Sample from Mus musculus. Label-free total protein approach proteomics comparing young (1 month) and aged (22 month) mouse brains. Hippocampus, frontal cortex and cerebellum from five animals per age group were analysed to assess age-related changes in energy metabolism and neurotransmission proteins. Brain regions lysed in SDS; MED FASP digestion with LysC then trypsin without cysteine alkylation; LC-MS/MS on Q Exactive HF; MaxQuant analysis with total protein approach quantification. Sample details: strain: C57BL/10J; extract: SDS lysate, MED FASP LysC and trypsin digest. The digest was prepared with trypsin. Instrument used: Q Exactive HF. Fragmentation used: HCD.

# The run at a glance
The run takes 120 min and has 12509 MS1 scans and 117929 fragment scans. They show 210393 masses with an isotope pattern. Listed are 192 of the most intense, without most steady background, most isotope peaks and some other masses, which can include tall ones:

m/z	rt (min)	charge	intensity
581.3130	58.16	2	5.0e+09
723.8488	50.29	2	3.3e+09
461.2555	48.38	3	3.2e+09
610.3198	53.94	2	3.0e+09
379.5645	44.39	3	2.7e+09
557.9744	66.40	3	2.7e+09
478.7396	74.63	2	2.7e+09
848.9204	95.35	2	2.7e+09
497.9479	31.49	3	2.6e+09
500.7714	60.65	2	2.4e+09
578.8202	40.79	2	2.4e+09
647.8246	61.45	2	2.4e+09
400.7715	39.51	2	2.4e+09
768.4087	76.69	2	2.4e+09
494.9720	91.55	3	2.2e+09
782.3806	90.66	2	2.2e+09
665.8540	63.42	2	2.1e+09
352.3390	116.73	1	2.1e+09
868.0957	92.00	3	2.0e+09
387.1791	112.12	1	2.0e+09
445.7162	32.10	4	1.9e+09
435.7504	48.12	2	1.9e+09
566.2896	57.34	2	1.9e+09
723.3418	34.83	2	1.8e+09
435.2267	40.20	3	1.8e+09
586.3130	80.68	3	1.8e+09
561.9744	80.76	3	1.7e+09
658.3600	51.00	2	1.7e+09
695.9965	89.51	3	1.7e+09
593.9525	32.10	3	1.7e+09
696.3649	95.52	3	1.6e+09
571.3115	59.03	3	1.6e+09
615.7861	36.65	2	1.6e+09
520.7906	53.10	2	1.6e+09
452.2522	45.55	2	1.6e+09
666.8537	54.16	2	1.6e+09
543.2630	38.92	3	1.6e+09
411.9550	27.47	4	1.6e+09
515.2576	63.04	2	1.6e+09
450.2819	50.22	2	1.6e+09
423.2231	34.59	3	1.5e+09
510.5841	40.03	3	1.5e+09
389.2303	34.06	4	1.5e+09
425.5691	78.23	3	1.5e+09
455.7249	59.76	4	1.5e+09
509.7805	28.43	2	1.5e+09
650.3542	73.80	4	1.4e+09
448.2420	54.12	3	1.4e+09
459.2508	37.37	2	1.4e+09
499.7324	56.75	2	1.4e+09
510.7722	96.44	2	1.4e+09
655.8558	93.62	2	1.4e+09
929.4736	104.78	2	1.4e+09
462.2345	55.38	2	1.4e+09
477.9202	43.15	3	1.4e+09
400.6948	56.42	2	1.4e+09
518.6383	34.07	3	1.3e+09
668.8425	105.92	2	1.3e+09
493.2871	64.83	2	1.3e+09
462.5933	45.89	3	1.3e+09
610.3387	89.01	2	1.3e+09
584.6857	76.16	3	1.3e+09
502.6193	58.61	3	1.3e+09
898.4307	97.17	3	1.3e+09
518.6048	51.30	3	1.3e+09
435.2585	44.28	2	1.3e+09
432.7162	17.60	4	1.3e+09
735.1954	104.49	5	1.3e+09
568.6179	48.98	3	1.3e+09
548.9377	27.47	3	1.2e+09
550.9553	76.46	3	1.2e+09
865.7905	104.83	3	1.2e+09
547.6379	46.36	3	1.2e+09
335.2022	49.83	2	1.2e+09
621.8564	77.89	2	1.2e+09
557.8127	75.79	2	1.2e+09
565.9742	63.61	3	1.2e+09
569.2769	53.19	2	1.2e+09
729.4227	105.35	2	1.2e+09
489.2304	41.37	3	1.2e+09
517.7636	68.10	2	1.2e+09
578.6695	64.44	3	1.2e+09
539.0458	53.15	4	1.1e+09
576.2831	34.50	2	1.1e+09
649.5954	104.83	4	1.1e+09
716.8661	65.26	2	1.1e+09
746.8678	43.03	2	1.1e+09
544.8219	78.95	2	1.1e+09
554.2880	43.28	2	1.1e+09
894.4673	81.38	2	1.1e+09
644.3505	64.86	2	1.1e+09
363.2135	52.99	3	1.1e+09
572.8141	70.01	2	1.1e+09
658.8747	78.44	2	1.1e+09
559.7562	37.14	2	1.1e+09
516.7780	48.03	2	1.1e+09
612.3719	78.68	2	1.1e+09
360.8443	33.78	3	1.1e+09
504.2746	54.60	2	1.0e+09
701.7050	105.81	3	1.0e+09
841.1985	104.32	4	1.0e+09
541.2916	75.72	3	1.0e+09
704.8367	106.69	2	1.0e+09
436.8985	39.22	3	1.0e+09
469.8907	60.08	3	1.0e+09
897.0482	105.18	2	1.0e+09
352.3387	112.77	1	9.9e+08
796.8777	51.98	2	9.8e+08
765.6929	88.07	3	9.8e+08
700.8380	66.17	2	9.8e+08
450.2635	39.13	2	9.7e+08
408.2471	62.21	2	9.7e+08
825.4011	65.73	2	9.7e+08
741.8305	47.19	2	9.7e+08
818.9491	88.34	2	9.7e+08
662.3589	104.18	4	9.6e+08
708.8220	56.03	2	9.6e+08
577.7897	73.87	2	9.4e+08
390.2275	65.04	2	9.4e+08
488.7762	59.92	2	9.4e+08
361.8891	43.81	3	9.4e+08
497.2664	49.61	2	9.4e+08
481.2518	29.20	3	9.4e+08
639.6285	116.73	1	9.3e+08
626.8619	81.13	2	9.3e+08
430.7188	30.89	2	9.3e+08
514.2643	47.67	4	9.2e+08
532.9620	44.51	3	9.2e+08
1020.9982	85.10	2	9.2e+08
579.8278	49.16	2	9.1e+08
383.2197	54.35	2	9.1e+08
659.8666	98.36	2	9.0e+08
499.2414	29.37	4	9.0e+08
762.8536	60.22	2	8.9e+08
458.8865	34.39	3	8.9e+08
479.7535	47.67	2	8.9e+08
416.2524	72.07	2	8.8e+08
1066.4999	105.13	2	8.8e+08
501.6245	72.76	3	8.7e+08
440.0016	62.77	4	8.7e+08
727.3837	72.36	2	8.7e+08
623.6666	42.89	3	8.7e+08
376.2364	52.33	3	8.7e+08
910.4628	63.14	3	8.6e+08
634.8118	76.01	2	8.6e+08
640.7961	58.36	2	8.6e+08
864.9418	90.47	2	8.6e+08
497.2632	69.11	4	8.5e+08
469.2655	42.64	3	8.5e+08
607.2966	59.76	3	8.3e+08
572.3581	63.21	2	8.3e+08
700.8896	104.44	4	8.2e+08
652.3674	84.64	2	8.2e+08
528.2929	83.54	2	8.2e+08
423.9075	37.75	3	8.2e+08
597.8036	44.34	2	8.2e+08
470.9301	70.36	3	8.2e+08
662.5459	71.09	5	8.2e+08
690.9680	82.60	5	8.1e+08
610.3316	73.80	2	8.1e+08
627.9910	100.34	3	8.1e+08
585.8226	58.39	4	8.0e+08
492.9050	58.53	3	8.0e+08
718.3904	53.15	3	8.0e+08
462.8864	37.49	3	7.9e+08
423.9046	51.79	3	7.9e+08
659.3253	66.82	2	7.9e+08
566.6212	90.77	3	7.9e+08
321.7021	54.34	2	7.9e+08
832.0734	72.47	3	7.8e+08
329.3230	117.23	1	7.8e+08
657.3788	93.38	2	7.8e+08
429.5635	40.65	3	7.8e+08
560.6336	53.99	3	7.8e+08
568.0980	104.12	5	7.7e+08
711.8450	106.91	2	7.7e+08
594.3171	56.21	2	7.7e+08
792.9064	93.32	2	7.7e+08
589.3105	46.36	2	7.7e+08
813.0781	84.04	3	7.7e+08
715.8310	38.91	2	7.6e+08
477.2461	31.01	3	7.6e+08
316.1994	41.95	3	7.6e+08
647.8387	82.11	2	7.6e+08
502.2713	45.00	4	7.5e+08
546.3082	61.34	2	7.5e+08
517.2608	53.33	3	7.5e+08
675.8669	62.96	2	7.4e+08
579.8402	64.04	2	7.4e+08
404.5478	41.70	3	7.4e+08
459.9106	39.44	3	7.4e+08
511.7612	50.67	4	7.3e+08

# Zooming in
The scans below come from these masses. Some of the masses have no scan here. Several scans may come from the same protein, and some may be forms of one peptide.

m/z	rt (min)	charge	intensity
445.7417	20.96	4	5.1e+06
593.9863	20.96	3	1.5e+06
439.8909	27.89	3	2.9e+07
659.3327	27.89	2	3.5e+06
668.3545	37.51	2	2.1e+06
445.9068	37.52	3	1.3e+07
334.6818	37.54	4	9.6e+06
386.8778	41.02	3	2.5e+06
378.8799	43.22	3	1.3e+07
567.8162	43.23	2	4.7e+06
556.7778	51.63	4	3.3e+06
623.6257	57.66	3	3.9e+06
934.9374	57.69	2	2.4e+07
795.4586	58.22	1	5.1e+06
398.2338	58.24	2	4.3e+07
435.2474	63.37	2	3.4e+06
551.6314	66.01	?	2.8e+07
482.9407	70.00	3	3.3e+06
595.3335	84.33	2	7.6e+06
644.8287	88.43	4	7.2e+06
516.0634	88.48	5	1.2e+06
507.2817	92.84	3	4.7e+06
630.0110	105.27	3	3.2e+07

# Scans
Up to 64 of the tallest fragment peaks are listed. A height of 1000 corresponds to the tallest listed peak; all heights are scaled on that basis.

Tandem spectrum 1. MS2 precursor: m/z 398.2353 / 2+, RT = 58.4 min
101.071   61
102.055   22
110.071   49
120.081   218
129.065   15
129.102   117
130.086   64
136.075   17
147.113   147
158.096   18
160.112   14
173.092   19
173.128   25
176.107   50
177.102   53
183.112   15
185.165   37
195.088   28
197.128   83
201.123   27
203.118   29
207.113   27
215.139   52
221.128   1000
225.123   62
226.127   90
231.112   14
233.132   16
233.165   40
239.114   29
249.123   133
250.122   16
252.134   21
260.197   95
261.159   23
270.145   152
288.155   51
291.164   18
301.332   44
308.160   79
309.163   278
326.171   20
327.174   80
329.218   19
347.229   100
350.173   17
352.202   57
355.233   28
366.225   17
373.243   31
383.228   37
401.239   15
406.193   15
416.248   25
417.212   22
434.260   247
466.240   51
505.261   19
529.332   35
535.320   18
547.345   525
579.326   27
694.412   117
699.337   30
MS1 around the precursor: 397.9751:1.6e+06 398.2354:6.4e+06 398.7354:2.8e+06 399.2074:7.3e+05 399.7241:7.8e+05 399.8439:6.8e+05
Candidate: TFLSSLK (99%)
Protein: CKLF-like MARVEL transmembrane domain-containing protein 5 (Cmtm5, Q9D6G9)
Fragment ions: {"imm. F": 120.08, "y1-H2O": 129.10, "y1-NH3": 130.09, "y1": 147.11, "int LS-CO": 173.13, "int LS-H2O": 183.11, "int LS": 201.12, "a2": 221.13, "b2-H2O": 231.11, "int FL-CO": 233.17, "b2": 249.12, "y2": 260.20, "int FL": 261.16, "int LSS-H2O": 270.15, "int LSS": 288.16, "y3-H2O": 329.22, "y3": 347.23, "int LSSL": 401.24, "y4-H2O": 416.25, "y4": 434.26, "y5-H2O": 529.33, "y5": 547.35, "y6": 694.41}

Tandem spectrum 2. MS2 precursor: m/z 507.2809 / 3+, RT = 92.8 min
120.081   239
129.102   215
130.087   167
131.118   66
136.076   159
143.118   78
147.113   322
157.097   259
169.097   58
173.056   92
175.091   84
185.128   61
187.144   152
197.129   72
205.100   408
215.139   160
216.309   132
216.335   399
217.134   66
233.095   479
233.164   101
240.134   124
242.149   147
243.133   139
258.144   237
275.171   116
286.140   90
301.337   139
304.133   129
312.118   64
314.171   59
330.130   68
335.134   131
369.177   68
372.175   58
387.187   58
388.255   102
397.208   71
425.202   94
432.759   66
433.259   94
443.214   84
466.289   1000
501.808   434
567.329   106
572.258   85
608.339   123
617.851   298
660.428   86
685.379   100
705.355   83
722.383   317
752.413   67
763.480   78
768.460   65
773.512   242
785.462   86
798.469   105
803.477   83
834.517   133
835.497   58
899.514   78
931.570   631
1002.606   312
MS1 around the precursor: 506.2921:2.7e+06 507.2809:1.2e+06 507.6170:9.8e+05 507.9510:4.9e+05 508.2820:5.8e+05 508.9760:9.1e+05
Candidate: DGITMAPAFRLSLK (99%)
Protein: Fibronectin type III and SPRY domain-containing protein 1 (Fsd1, Q7TPM6)
Fragment ions: {"imm. F": 120.08, "y1-H2O": 129.10, "y1-NH3": 130.09, "y1": 147.11, "int AP": 169.10, "b2": 173.06, "int IT-CO": 187.14, "int IT-H2O": 197.13, "int TM-CO": 205.10, "int IT": 215.14, "int TM": 233.10, "int APA": 240.13, "a3": 258.14, "b3": 286.14, "int TMA": 304.13, "b4-H2O": 369.18, "b4": 387.19, "y8 2+": 466.29, "y9 2+": 501.81, "y10 2+": 567.33, "y11 2+": 617.85, "y6": 763.48, "y7": 834.52, "y8": 931.57, "y9": 1002.61}

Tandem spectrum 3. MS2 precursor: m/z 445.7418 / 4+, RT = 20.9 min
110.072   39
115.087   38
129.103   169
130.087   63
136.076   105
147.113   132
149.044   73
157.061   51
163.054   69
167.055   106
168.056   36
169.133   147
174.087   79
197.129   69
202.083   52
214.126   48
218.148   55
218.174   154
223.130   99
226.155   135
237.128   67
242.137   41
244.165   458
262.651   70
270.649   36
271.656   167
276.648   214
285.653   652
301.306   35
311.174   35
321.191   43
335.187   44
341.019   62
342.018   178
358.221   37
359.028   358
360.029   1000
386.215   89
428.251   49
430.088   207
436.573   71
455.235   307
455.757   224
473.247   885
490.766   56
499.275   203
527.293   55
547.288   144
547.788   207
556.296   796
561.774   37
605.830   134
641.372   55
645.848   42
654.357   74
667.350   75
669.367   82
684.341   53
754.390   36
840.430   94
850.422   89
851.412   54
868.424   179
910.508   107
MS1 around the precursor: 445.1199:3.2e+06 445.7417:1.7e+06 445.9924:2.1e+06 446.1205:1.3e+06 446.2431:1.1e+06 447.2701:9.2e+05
Candidate: GRTASPVNSPARGTPSPK (99%)
Protein: Fibronectin type III and SPRY domain-containing protein 1 (Fsd1, Q7TPM6)
Fragment ions: {"y1-H2O": 129.10, "y1-NH3": 130.09, "y1": 147.11, "int PV-CO": 169.13, "int NS-CO": 174.09, "int PV": 197.13, "int NS": 202.08, "y2-H2O": 226.16, "b5 2+": 237.13, "y2": 244.17, "b6-H2O 2+": 276.65, "b6 2+": 285.65, "int PVN": 311.17, "b7 2+": 335.19, "a4": 358.22, "b4": 386.22, "y4": 428.25, "y13 3+": 436.57, "b5-H2O": 455.24, "y9 2+": 455.76, "b5": 473.25, "y10-NH3 2+": 490.77, "y10 2+": 499.28, "y11-H2O 2+": 547.29, "y11-NH3 2+": 547.79, "y11 2+": 556.30, "y12 2+": 605.83, "a7": 641.37, "y13-NH3 2+": 645.85, "y13 2+": 654.36, "b7": 669.37, "y9": 910.51}

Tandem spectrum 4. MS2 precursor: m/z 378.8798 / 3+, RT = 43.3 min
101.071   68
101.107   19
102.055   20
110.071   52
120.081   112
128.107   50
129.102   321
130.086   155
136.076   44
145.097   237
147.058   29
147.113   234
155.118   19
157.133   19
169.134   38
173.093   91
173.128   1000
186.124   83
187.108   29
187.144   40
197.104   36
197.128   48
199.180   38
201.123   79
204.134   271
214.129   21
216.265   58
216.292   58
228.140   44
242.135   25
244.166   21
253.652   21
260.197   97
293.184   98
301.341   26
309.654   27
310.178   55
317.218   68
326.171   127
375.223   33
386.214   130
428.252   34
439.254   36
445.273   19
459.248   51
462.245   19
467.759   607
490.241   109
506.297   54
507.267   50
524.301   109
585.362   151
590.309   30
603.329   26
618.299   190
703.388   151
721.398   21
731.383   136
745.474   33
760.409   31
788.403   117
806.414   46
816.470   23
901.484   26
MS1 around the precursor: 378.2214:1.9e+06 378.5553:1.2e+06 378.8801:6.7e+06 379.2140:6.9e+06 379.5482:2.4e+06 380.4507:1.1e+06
Candidate: SLGRFEQLGK (99%)
Protein: Fibronectin type III and SPRY domain-containing protein 1 (Fsd1, Q7TPM6)
Fragment ions: {"imm. Q": 101.07, "imm. K": 101.11, "imm. E": 102.06, "imm. F": 120.08, "y1-H2O": 129.10, "y1-NH3": 130.09, "y1": 147.11, "a2": 173.13, "y2-H2O": 186.12, "y2-NH3": 187.11, "b2": 201.12, "y2": 204.13, "int GR": 214.13, "y3": 317.22, "y4-NH3": 428.25, "y4": 445.27, "y8-NH3 2+": 459.25, "y8 2+": 467.76, "int GRFE": 490.24, "y9 2+": 524.30}

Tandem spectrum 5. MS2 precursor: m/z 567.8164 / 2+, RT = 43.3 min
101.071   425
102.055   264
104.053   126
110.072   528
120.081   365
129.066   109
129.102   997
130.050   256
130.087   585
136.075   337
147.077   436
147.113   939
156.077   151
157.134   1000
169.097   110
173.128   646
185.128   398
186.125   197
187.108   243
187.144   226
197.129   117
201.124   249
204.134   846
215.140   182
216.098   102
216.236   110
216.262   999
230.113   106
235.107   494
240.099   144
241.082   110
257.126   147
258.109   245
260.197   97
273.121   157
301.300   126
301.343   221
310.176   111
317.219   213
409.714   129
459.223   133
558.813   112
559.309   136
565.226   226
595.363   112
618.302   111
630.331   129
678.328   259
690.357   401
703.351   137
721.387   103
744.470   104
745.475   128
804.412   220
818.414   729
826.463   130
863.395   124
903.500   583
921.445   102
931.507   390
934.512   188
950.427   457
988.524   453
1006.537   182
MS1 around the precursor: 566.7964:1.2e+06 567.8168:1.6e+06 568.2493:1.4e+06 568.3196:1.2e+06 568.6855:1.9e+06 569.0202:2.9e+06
The same neutral mass as scan 4, at another charge and at about the same time. Shared peaks include that scan's b2, y1, y2 and y3.
Candidate: SLGRFEQLGK (99%)
Protein: Fibronectin type III and SPRY domain-containing protein 1 (Fsd1, Q7TPM6)
Fragment ions: {"imm. Q": 101.07, "imm. E": 102.06, "imm. F": 120.08, "y1-H2O": 129.10, "y1-NH3": 130.09, "y1": 147.11, "a2": 173.13, "y2-H2O": 186.13, "y2-NH3": 187.11, "b2": 201.12, "y2": 204.13, "y3": 317.22, "b7 2+": 409.71, "precursor-H2O 2+": 558.81, "precursor-NH3 2+": 559.31, "b6": 690.36, "y6": 721.39, "b7": 818.41, "a8": 903.50, "b8": 931.51, "y8": 934.51, "b9": 988.52}

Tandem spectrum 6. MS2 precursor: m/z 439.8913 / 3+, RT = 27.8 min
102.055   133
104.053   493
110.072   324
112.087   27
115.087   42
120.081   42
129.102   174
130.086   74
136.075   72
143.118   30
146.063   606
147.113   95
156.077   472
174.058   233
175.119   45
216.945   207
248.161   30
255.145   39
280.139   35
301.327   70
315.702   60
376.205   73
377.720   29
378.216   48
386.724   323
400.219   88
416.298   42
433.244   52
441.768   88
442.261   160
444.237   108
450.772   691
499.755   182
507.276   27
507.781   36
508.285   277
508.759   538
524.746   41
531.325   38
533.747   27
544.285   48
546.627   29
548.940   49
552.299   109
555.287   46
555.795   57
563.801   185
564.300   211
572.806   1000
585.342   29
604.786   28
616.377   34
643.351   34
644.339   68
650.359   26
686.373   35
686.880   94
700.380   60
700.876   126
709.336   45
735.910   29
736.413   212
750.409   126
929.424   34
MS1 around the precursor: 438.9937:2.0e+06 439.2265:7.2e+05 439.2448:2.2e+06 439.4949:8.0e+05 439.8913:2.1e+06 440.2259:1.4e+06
Candidate: [+42.0106]-MEDQREALRK (99%)
Protein: Fibronectin type III and SPRY domain-containing protein 1 (Fsd1, Q7TPM6)
Fragment ions: {"imm. E": 102.06, "imm. M": 104.05, "imm. R-NH3": 112.09, "y1-H2O": 129.10, "y1-NH3": 130.09, "a1": 146.06, "y1": 147.11, "b1": 174.06, "y3": 416.30, "y7-H2O 2+": 441.77, "y7-NH3 2+": 442.26, "y7 2+": 450.77, "y8 2+": 508.29, "y9-H2O 2+": 563.80, "y9-NH3 2+": 564.30, "y9 2+": 572.81, "y5": 616.38}

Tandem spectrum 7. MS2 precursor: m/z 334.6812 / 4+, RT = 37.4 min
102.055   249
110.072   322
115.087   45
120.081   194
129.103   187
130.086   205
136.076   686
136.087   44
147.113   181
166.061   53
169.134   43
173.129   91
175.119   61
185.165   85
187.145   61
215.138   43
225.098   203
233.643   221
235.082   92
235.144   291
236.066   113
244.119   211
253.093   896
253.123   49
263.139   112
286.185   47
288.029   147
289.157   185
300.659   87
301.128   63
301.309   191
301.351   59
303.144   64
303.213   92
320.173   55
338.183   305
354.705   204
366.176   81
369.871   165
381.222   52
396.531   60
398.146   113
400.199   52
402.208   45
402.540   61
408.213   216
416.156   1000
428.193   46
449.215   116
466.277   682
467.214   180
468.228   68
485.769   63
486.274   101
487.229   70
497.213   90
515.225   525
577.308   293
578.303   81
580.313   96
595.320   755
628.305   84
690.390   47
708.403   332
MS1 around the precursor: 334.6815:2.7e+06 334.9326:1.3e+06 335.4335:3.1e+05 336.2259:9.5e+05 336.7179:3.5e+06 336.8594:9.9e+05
Candidate: IDHYVLEYRK (99%)
Protein: Fibronectin type III and SPRY domain-containing protein 1 (Fsd1, Q7TPM6)
Fragment ions: {"imm. E": 102.06, "imm. H": 110.07, "y1-H2O": 129.10, "y1-NH3": 130.09, "imm. Y": 136.08, "y1": 147.11, "int DH-CO": 225.10, "y3 2+": 233.64, "int YV-CO": 235.14, "int DH": 253.09, "int YV": 263.14, "y2-NH3": 286.19, "y4-H2O 2+": 289.16, "int HY": 301.13, "y2": 303.21, "int YR": 320.17, "a3": 338.18, "y5 2+": 354.71, "b3": 366.18, "y8 3+": 369.87, "int HYV": 400.20, "y9 3+": 408.21, "int DHY": 416.16, "int EYR": 449.22, "y3": 466.28, "y7 2+": 485.77, "int DHYV": 515.23, "y4-H2O": 577.31, "y4": 595.32, "b5": 628.31, "y5-H2O": 690.39, "y5": 708.40}

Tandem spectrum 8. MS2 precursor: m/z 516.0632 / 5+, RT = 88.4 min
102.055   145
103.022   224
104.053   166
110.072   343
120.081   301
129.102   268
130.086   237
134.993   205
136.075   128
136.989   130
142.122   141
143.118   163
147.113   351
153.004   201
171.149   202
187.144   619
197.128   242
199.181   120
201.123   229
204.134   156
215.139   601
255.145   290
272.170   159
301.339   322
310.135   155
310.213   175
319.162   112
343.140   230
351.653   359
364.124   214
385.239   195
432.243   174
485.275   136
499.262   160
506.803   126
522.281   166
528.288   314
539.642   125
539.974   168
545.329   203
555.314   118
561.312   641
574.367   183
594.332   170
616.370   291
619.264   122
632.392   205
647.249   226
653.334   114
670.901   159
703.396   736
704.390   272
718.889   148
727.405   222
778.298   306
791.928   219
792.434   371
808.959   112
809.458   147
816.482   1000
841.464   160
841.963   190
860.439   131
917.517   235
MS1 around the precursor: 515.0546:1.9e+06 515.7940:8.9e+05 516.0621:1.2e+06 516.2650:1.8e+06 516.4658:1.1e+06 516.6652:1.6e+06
Candidate: EDHPWMVVEGIRQTEHTLTGLK (90%)
Protein: Fibronectin type III and SPRY domain-containing protein 1 (Fsd1, Q7TPM6)
Fragment ions: {"a1": 102.06, "imm. M": 104.05, "imm. H": 110.07, "y1-H2O": 129.10, "y1-NH3": 130.09, "y1": 147.11, "y4-NH3 2+": 201.12, "b3-H2O": 364.12, "y13 3+": 485.28, "y14 3+": 528.29, "y15 3+": 561.31, "y16 3+": 594.33, "y6": 632.39, "b5-H2O": 647.25, "y13-NH3 2+": 718.89, "y13 2+": 727.41, "b6-H2O": 778.30, "y14 2+": 791.93, "y14 2+ iso1": 792.43, "y15 2+": 841.46, "y15 2+ iso1": 841.96}
Another precursor seems to contribute: LTLSALLDGK (2+), giving y2 204.13, b2 215.14, y3 319.16, y4 432.24, y5 545.33, y7 703.40, y8 816.48

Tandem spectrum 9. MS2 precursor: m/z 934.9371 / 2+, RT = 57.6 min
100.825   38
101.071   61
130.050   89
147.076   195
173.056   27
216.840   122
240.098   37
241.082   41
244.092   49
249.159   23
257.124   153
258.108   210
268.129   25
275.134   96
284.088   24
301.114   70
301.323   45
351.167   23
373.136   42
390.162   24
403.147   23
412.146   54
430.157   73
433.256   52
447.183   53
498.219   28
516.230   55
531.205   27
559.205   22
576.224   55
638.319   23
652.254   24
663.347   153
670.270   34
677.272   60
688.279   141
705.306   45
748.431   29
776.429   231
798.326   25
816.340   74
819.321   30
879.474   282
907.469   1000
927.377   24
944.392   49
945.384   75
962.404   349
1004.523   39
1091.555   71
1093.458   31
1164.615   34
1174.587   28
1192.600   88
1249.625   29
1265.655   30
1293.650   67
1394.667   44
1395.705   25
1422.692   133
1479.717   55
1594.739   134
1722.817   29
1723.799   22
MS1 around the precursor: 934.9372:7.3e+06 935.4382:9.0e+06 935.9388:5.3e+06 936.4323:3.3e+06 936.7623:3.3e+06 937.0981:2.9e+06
Candidate: IYRTELMPSTTEGDQQ (99%)
Protein: CKLF-like MARVEL transmembrane domain-containing protein 5 (Cmtm5, Q9D6G9)
Fragment ions: {"imm. Q": 101.07, "y1-NH3": 130.05, "y1": 147.08, "int GD": 173.06, "int DQ": 244.09, "a2": 249.16, "y2-H2O": 257.12, "y2-NH3": 258.11, "y2": 275.13, "int GDQ": 301.11, "y3-NH3": 373.14, "y3": 390.16, "int TEGD": 403.15, "y4-NH3": 430.16, "b3": 433.26, "y4": 447.18, "int PSTTE": 516.23, "y5-NH3": 559.21, "y5": 576.22, "b11-H2O 2+": 638.32, "b5": 663.35, "y6": 677.27, "a6": 748.43, "b6": 776.43, "a7": 879.47, "b7": 907.47, "y9-H2O": 944.39, "y9-NH3": 945.38, "y9": 962.40, "b8": 1004.52, "b9": 1091.56, "a10": 1164.62, "b10-H2O": 1174.59, "b10": 1192.60, "a11": 1265.66, "b11": 1293.65, "b12": 1422.69, "b13": 1479.72, "b14": 1594.74}

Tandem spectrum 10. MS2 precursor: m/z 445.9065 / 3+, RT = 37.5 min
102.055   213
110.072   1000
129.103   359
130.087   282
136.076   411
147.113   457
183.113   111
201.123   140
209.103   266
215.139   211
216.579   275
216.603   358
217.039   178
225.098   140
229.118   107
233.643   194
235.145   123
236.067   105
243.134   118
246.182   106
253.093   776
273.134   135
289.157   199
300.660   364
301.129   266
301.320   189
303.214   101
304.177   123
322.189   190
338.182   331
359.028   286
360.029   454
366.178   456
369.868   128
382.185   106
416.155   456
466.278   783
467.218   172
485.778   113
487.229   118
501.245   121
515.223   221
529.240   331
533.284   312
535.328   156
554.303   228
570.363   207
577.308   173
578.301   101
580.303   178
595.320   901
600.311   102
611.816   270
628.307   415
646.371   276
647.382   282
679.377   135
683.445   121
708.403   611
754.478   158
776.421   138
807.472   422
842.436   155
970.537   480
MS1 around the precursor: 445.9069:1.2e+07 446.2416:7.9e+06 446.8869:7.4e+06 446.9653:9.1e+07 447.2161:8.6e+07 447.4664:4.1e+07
The same neutral mass as scan 7, at another charge and at about the same time. The peaks in common include scan 7's b5, y1, y2, y3, y3 2+, y4, y5 and y8 3+.
Candidate: IDHYVLEYRK (99%)
Protein: Fibronectin type III and SPRY domain-containing protein 1 (Fsd1, Q7TPM6)
Fragment ions: {"imm. E": 102.06, "imm. H": 110.07, "y1-H2O": 129.10, "y1-NH3": 130.09, "imm. Y": 136.08, "y1": 147.11, "a2": 201.12, "int LE-CO": 215.14, "int DH-CO": 225.10, "b2": 229.12, "y3 2+": 233.64, "int LE": 243.13, "int DH": 253.09, "int HY-CO": 273.13, "y4-H2O 2+": 289.16, "int HY": 301.13, "y2": 303.21, "a3": 338.18, "b3": 366.18, "y8 3+": 369.87, "int DHY": 416.16, "y3": 466.28, "a4": 501.25, "int DHYV": 515.22, "b4": 529.24, "y8 2+": 554.30, "y4-H2O": 577.31, "y4": 595.32, "a5": 600.31, "y9 2+": 611.82, "b5": 628.31, "y5": 708.40, "y6": 807.47, "y7": 970.54}
Another precursor seems to contribute: HAIPNLVK (2+), giving b2 209.10, y2 246.18, b3 322.19, b5 533.28, y5 570.36, b6 646.37, y6 683.45, y7 754.48

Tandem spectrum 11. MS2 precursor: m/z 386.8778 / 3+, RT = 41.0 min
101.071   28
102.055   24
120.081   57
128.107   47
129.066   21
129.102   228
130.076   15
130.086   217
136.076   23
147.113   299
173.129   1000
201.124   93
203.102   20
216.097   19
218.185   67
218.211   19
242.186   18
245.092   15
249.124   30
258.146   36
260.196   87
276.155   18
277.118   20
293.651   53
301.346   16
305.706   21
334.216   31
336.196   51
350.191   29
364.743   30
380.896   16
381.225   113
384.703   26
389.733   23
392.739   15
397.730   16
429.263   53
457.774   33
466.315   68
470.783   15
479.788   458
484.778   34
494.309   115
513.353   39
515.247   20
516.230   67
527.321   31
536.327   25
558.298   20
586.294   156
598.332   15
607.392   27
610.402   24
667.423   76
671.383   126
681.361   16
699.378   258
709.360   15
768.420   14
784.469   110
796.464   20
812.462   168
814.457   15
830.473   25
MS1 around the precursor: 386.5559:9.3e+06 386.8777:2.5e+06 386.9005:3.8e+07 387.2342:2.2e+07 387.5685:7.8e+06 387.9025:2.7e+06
Candidate: TNFEGPPRLK (90%)
Protein: Fibronectin type III and SPRY domain-containing protein 1 (Fsd1, Q7TPM6)
Fragment ions: {"imm. E": 102.06, "imm. F": 120.08, "y1-H2O": 129.10, "y1-NH3": 130.09, "y1": 147.11, "b2": 216.10, "y2-H2O": 242.19, "y2": 260.20, "y5 2+": 305.71, "y6 2+": 334.22, "y7-H2O 2+": 389.73, "y4": 513.35, "y5": 610.40, "y6": 667.42, "y7": 796.46}

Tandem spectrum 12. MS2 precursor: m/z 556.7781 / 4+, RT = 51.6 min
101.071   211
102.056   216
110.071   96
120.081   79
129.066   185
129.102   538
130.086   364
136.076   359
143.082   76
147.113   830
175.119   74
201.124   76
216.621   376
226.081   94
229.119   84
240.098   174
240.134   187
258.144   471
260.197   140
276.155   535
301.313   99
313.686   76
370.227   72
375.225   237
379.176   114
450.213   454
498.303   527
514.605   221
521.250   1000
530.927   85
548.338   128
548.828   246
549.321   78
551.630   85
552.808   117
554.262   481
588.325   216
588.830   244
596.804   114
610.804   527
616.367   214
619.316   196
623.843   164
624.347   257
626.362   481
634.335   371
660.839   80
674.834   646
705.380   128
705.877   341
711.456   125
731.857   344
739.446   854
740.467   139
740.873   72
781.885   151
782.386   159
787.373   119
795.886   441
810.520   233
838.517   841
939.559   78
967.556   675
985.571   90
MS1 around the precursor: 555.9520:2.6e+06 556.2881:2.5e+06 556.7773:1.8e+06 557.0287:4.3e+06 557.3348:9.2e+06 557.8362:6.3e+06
Candidate: QDRASRTYELQNQLAACTR (99%)
Protein: Fibronectin type III and SPRY domain-containing protein 1 (Fsd1, Q7TPM6)
Fragment ions: {"a1": 101.07, "imm. E": 102.06, "imm. Y": 136.08, "y1": 175.12, "b2-H2O": 226.08, "y3": 379.18, "y4": 450.21, "y5": 521.25, "b13 3+": 530.93, "b9 2+": 554.26, "b10 2+": 610.80, "y6": 634.34, "b11 2+": 674.83, "b12 2+": 731.86, "b13-NH3 2+": 787.37, "b13 2+": 795.89}
Another precursor seems to contribute: RLLDQIVEK (2+), giving y1 147.11, y2 276.16, y3 375.23, b4 498.30, y5 616.37, b5 626.36, b6 739.45, b7 838.52, b8 967.56

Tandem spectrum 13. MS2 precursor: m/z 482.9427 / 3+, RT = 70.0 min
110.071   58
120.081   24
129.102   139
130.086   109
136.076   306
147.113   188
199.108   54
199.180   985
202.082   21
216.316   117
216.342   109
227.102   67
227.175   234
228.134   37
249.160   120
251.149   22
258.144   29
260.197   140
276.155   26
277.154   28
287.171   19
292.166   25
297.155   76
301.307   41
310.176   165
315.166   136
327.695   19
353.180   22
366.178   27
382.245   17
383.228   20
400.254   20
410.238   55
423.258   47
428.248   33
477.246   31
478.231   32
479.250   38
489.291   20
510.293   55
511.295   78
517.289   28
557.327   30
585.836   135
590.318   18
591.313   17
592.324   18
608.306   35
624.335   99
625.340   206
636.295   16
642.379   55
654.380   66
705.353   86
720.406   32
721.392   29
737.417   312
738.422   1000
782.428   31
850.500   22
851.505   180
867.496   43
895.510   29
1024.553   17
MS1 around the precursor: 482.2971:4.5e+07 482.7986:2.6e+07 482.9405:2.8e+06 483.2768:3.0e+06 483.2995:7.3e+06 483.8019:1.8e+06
Candidate: LQQQRQLEIYK (99%)
Protein: Zinc finger SWIM domain-containing protein 5 (Zswim5, Q80TC6)
Fragment ions: {"y1-H2O": 129.10, "y1-NH3": 130.09, "imm. Y": 136.08, "y1": 147.11, "y2-H2O": 292.17, "y2": 310.18, "b3-NH3": 353.18, "y3": 423.26, "b6": 782.43, "b7": 895.51, "b8": 1024.55}

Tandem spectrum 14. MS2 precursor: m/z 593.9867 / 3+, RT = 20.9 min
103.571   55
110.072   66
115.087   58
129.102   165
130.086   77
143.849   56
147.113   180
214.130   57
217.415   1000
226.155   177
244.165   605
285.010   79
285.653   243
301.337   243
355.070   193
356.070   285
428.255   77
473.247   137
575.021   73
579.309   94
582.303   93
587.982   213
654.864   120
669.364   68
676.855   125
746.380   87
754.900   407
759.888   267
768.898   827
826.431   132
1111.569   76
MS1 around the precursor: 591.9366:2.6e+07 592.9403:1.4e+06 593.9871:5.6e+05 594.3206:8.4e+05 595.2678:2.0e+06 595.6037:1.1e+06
Same neutral mass as scan 3, in a different charge state and at about the same time. Shared peaks include that scan's b5, b6 2+, b7, y1, y2 and y4.
Candidate: GRTASPVNSPARGTPSPK (90%)
Protein: Fibronectin type III and SPRY domain-containing protein 1 (Fsd1, Q7TPM6)
Fragment ions: {"y1-H2O": 129.10, "y1-NH3": 130.09, "y1": 147.11, "b2": 214.13, "y2-H2O": 226.16, "y2": 244.17, "b6 2+": 285.65, "y4": 428.26, "b5": 473.25, "precursor-H2O 3+": 587.98, "b7": 669.36, "b14 2+": 676.86, "b16-H2O 2+": 759.89, "b16 2+": 768.90}

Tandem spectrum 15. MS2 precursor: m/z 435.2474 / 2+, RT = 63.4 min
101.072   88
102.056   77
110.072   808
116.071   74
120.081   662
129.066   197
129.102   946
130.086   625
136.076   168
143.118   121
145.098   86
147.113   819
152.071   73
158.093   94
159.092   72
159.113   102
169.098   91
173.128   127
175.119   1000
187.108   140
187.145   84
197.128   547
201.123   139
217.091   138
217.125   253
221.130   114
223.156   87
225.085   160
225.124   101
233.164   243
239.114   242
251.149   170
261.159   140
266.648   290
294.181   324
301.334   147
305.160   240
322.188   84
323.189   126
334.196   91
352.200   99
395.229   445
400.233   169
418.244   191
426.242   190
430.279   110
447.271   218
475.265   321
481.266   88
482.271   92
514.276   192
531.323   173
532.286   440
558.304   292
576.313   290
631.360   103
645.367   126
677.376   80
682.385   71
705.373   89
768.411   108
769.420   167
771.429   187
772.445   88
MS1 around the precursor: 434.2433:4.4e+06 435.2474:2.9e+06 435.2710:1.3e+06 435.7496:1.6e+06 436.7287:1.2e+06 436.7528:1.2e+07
Candidate: [-17.0265]-QLLHTFK (99%)
Protein: Fibronectin type III and SPRY domain-containing protein 1 (Fsd1, Q7TPM6)
Fragment ions: {"imm. Q": 101.07, "imm. H": 110.07, "imm. F": 120.08, "y1-H2O": 129.10, "y1-NH3": 130.09, "y1": 147.11, "a2": 197.13, "int LH-CO": 223.16, "b2": 225.12, "int HT": 239.11, "int LH": 251.15, "y4 2+": 266.65, "y2": 294.18, "y5 2+": 323.19, "int LHT": 352.20, "y3": 395.23, "precursor-H2O 2+": 426.24, "a4": 447.27, "b4": 475.27, "y4-H2O": 514.28, "y4": 532.29, "b5-H2O": 558.30, "b5": 576.31, "y5": 645.37, "b6-H2O": 705.37}

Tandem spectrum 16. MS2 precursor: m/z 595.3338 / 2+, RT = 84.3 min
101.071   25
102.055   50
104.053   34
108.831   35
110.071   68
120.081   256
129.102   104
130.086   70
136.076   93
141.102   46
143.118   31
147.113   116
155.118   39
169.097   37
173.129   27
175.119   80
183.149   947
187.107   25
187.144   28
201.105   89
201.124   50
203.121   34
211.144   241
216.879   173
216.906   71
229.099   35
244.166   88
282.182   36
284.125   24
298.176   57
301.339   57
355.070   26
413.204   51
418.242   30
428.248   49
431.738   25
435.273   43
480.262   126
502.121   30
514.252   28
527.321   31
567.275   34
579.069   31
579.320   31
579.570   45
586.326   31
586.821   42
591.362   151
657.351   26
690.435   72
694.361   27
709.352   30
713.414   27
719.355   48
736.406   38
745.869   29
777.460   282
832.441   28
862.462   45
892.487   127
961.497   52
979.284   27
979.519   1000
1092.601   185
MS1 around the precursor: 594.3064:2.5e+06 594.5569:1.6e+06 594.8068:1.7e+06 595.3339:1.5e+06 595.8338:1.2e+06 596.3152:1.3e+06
Candidate: no peptide assigned

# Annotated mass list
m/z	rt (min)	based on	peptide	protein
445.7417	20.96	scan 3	GRTASPVNSPARGTPSPK	Fsd1
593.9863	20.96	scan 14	GRTASPVNSPARGTPSPK	Fsd1
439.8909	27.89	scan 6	[+42.0106]-MEDQREALRK	Fsd1
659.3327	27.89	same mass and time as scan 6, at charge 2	[+42.0106]-MEDQREALRK	Fsd1
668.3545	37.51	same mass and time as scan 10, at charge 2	IDHYVLEYRK	Fsd1
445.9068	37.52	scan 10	IDHYVLEYRK	Fsd1
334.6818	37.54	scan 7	IDHYVLEYRK	Fsd1
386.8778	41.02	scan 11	TNFEGPPRLK	Fsd1
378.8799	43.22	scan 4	SLGRFEQLGK	Fsd1
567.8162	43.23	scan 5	SLGRFEQLGK	Fsd1
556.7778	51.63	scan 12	QDRASRTYELQNQLAACTR	Fsd1
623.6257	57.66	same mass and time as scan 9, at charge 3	IYRTELMPSTTEGDQQ	Cmtm5
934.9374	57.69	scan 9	IYRTELMPSTTEGDQQ	Cmtm5
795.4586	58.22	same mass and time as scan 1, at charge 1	TFLSSLK	Cmtm5
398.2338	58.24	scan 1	TFLSSLK	Cmtm5
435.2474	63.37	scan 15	[-17.0265]-QLLHTFK	Fsd1
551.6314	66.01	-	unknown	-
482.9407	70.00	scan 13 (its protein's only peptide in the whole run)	LQQQRQLEIYK	Zswim5 (rests on one peptide)
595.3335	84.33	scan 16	unknown	-
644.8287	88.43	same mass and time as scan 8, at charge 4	EDHPWMVVEGIRQTEHTLTGLK	Fsd1
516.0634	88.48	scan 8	EDHPWMVVEGIRQTEHTLTGLK	Fsd1
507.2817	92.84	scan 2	DGITMAPAFRLSLK	Fsd1
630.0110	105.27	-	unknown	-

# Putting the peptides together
- Scans 1 and 9: 2 peptides of CKLF-like MARVEL transmembrane domain-containing protein 5 (Cmtm5, Q9D6G9). These scans cover residues 28-34 and 141-156 of its 156 residues.
- Scans 2, 3, 4, 5, 6, 7, 8, 10, 11, 12, 14 and 15: 9 peptides of Fibronectin type III and SPRY domain-containing protein 1 (Fsd1, Q7TPM6). These scans cover residues 1-10, 71-89, 122-135, 195-236, 309-326, 377-386 and 442-448 of its 496 residues.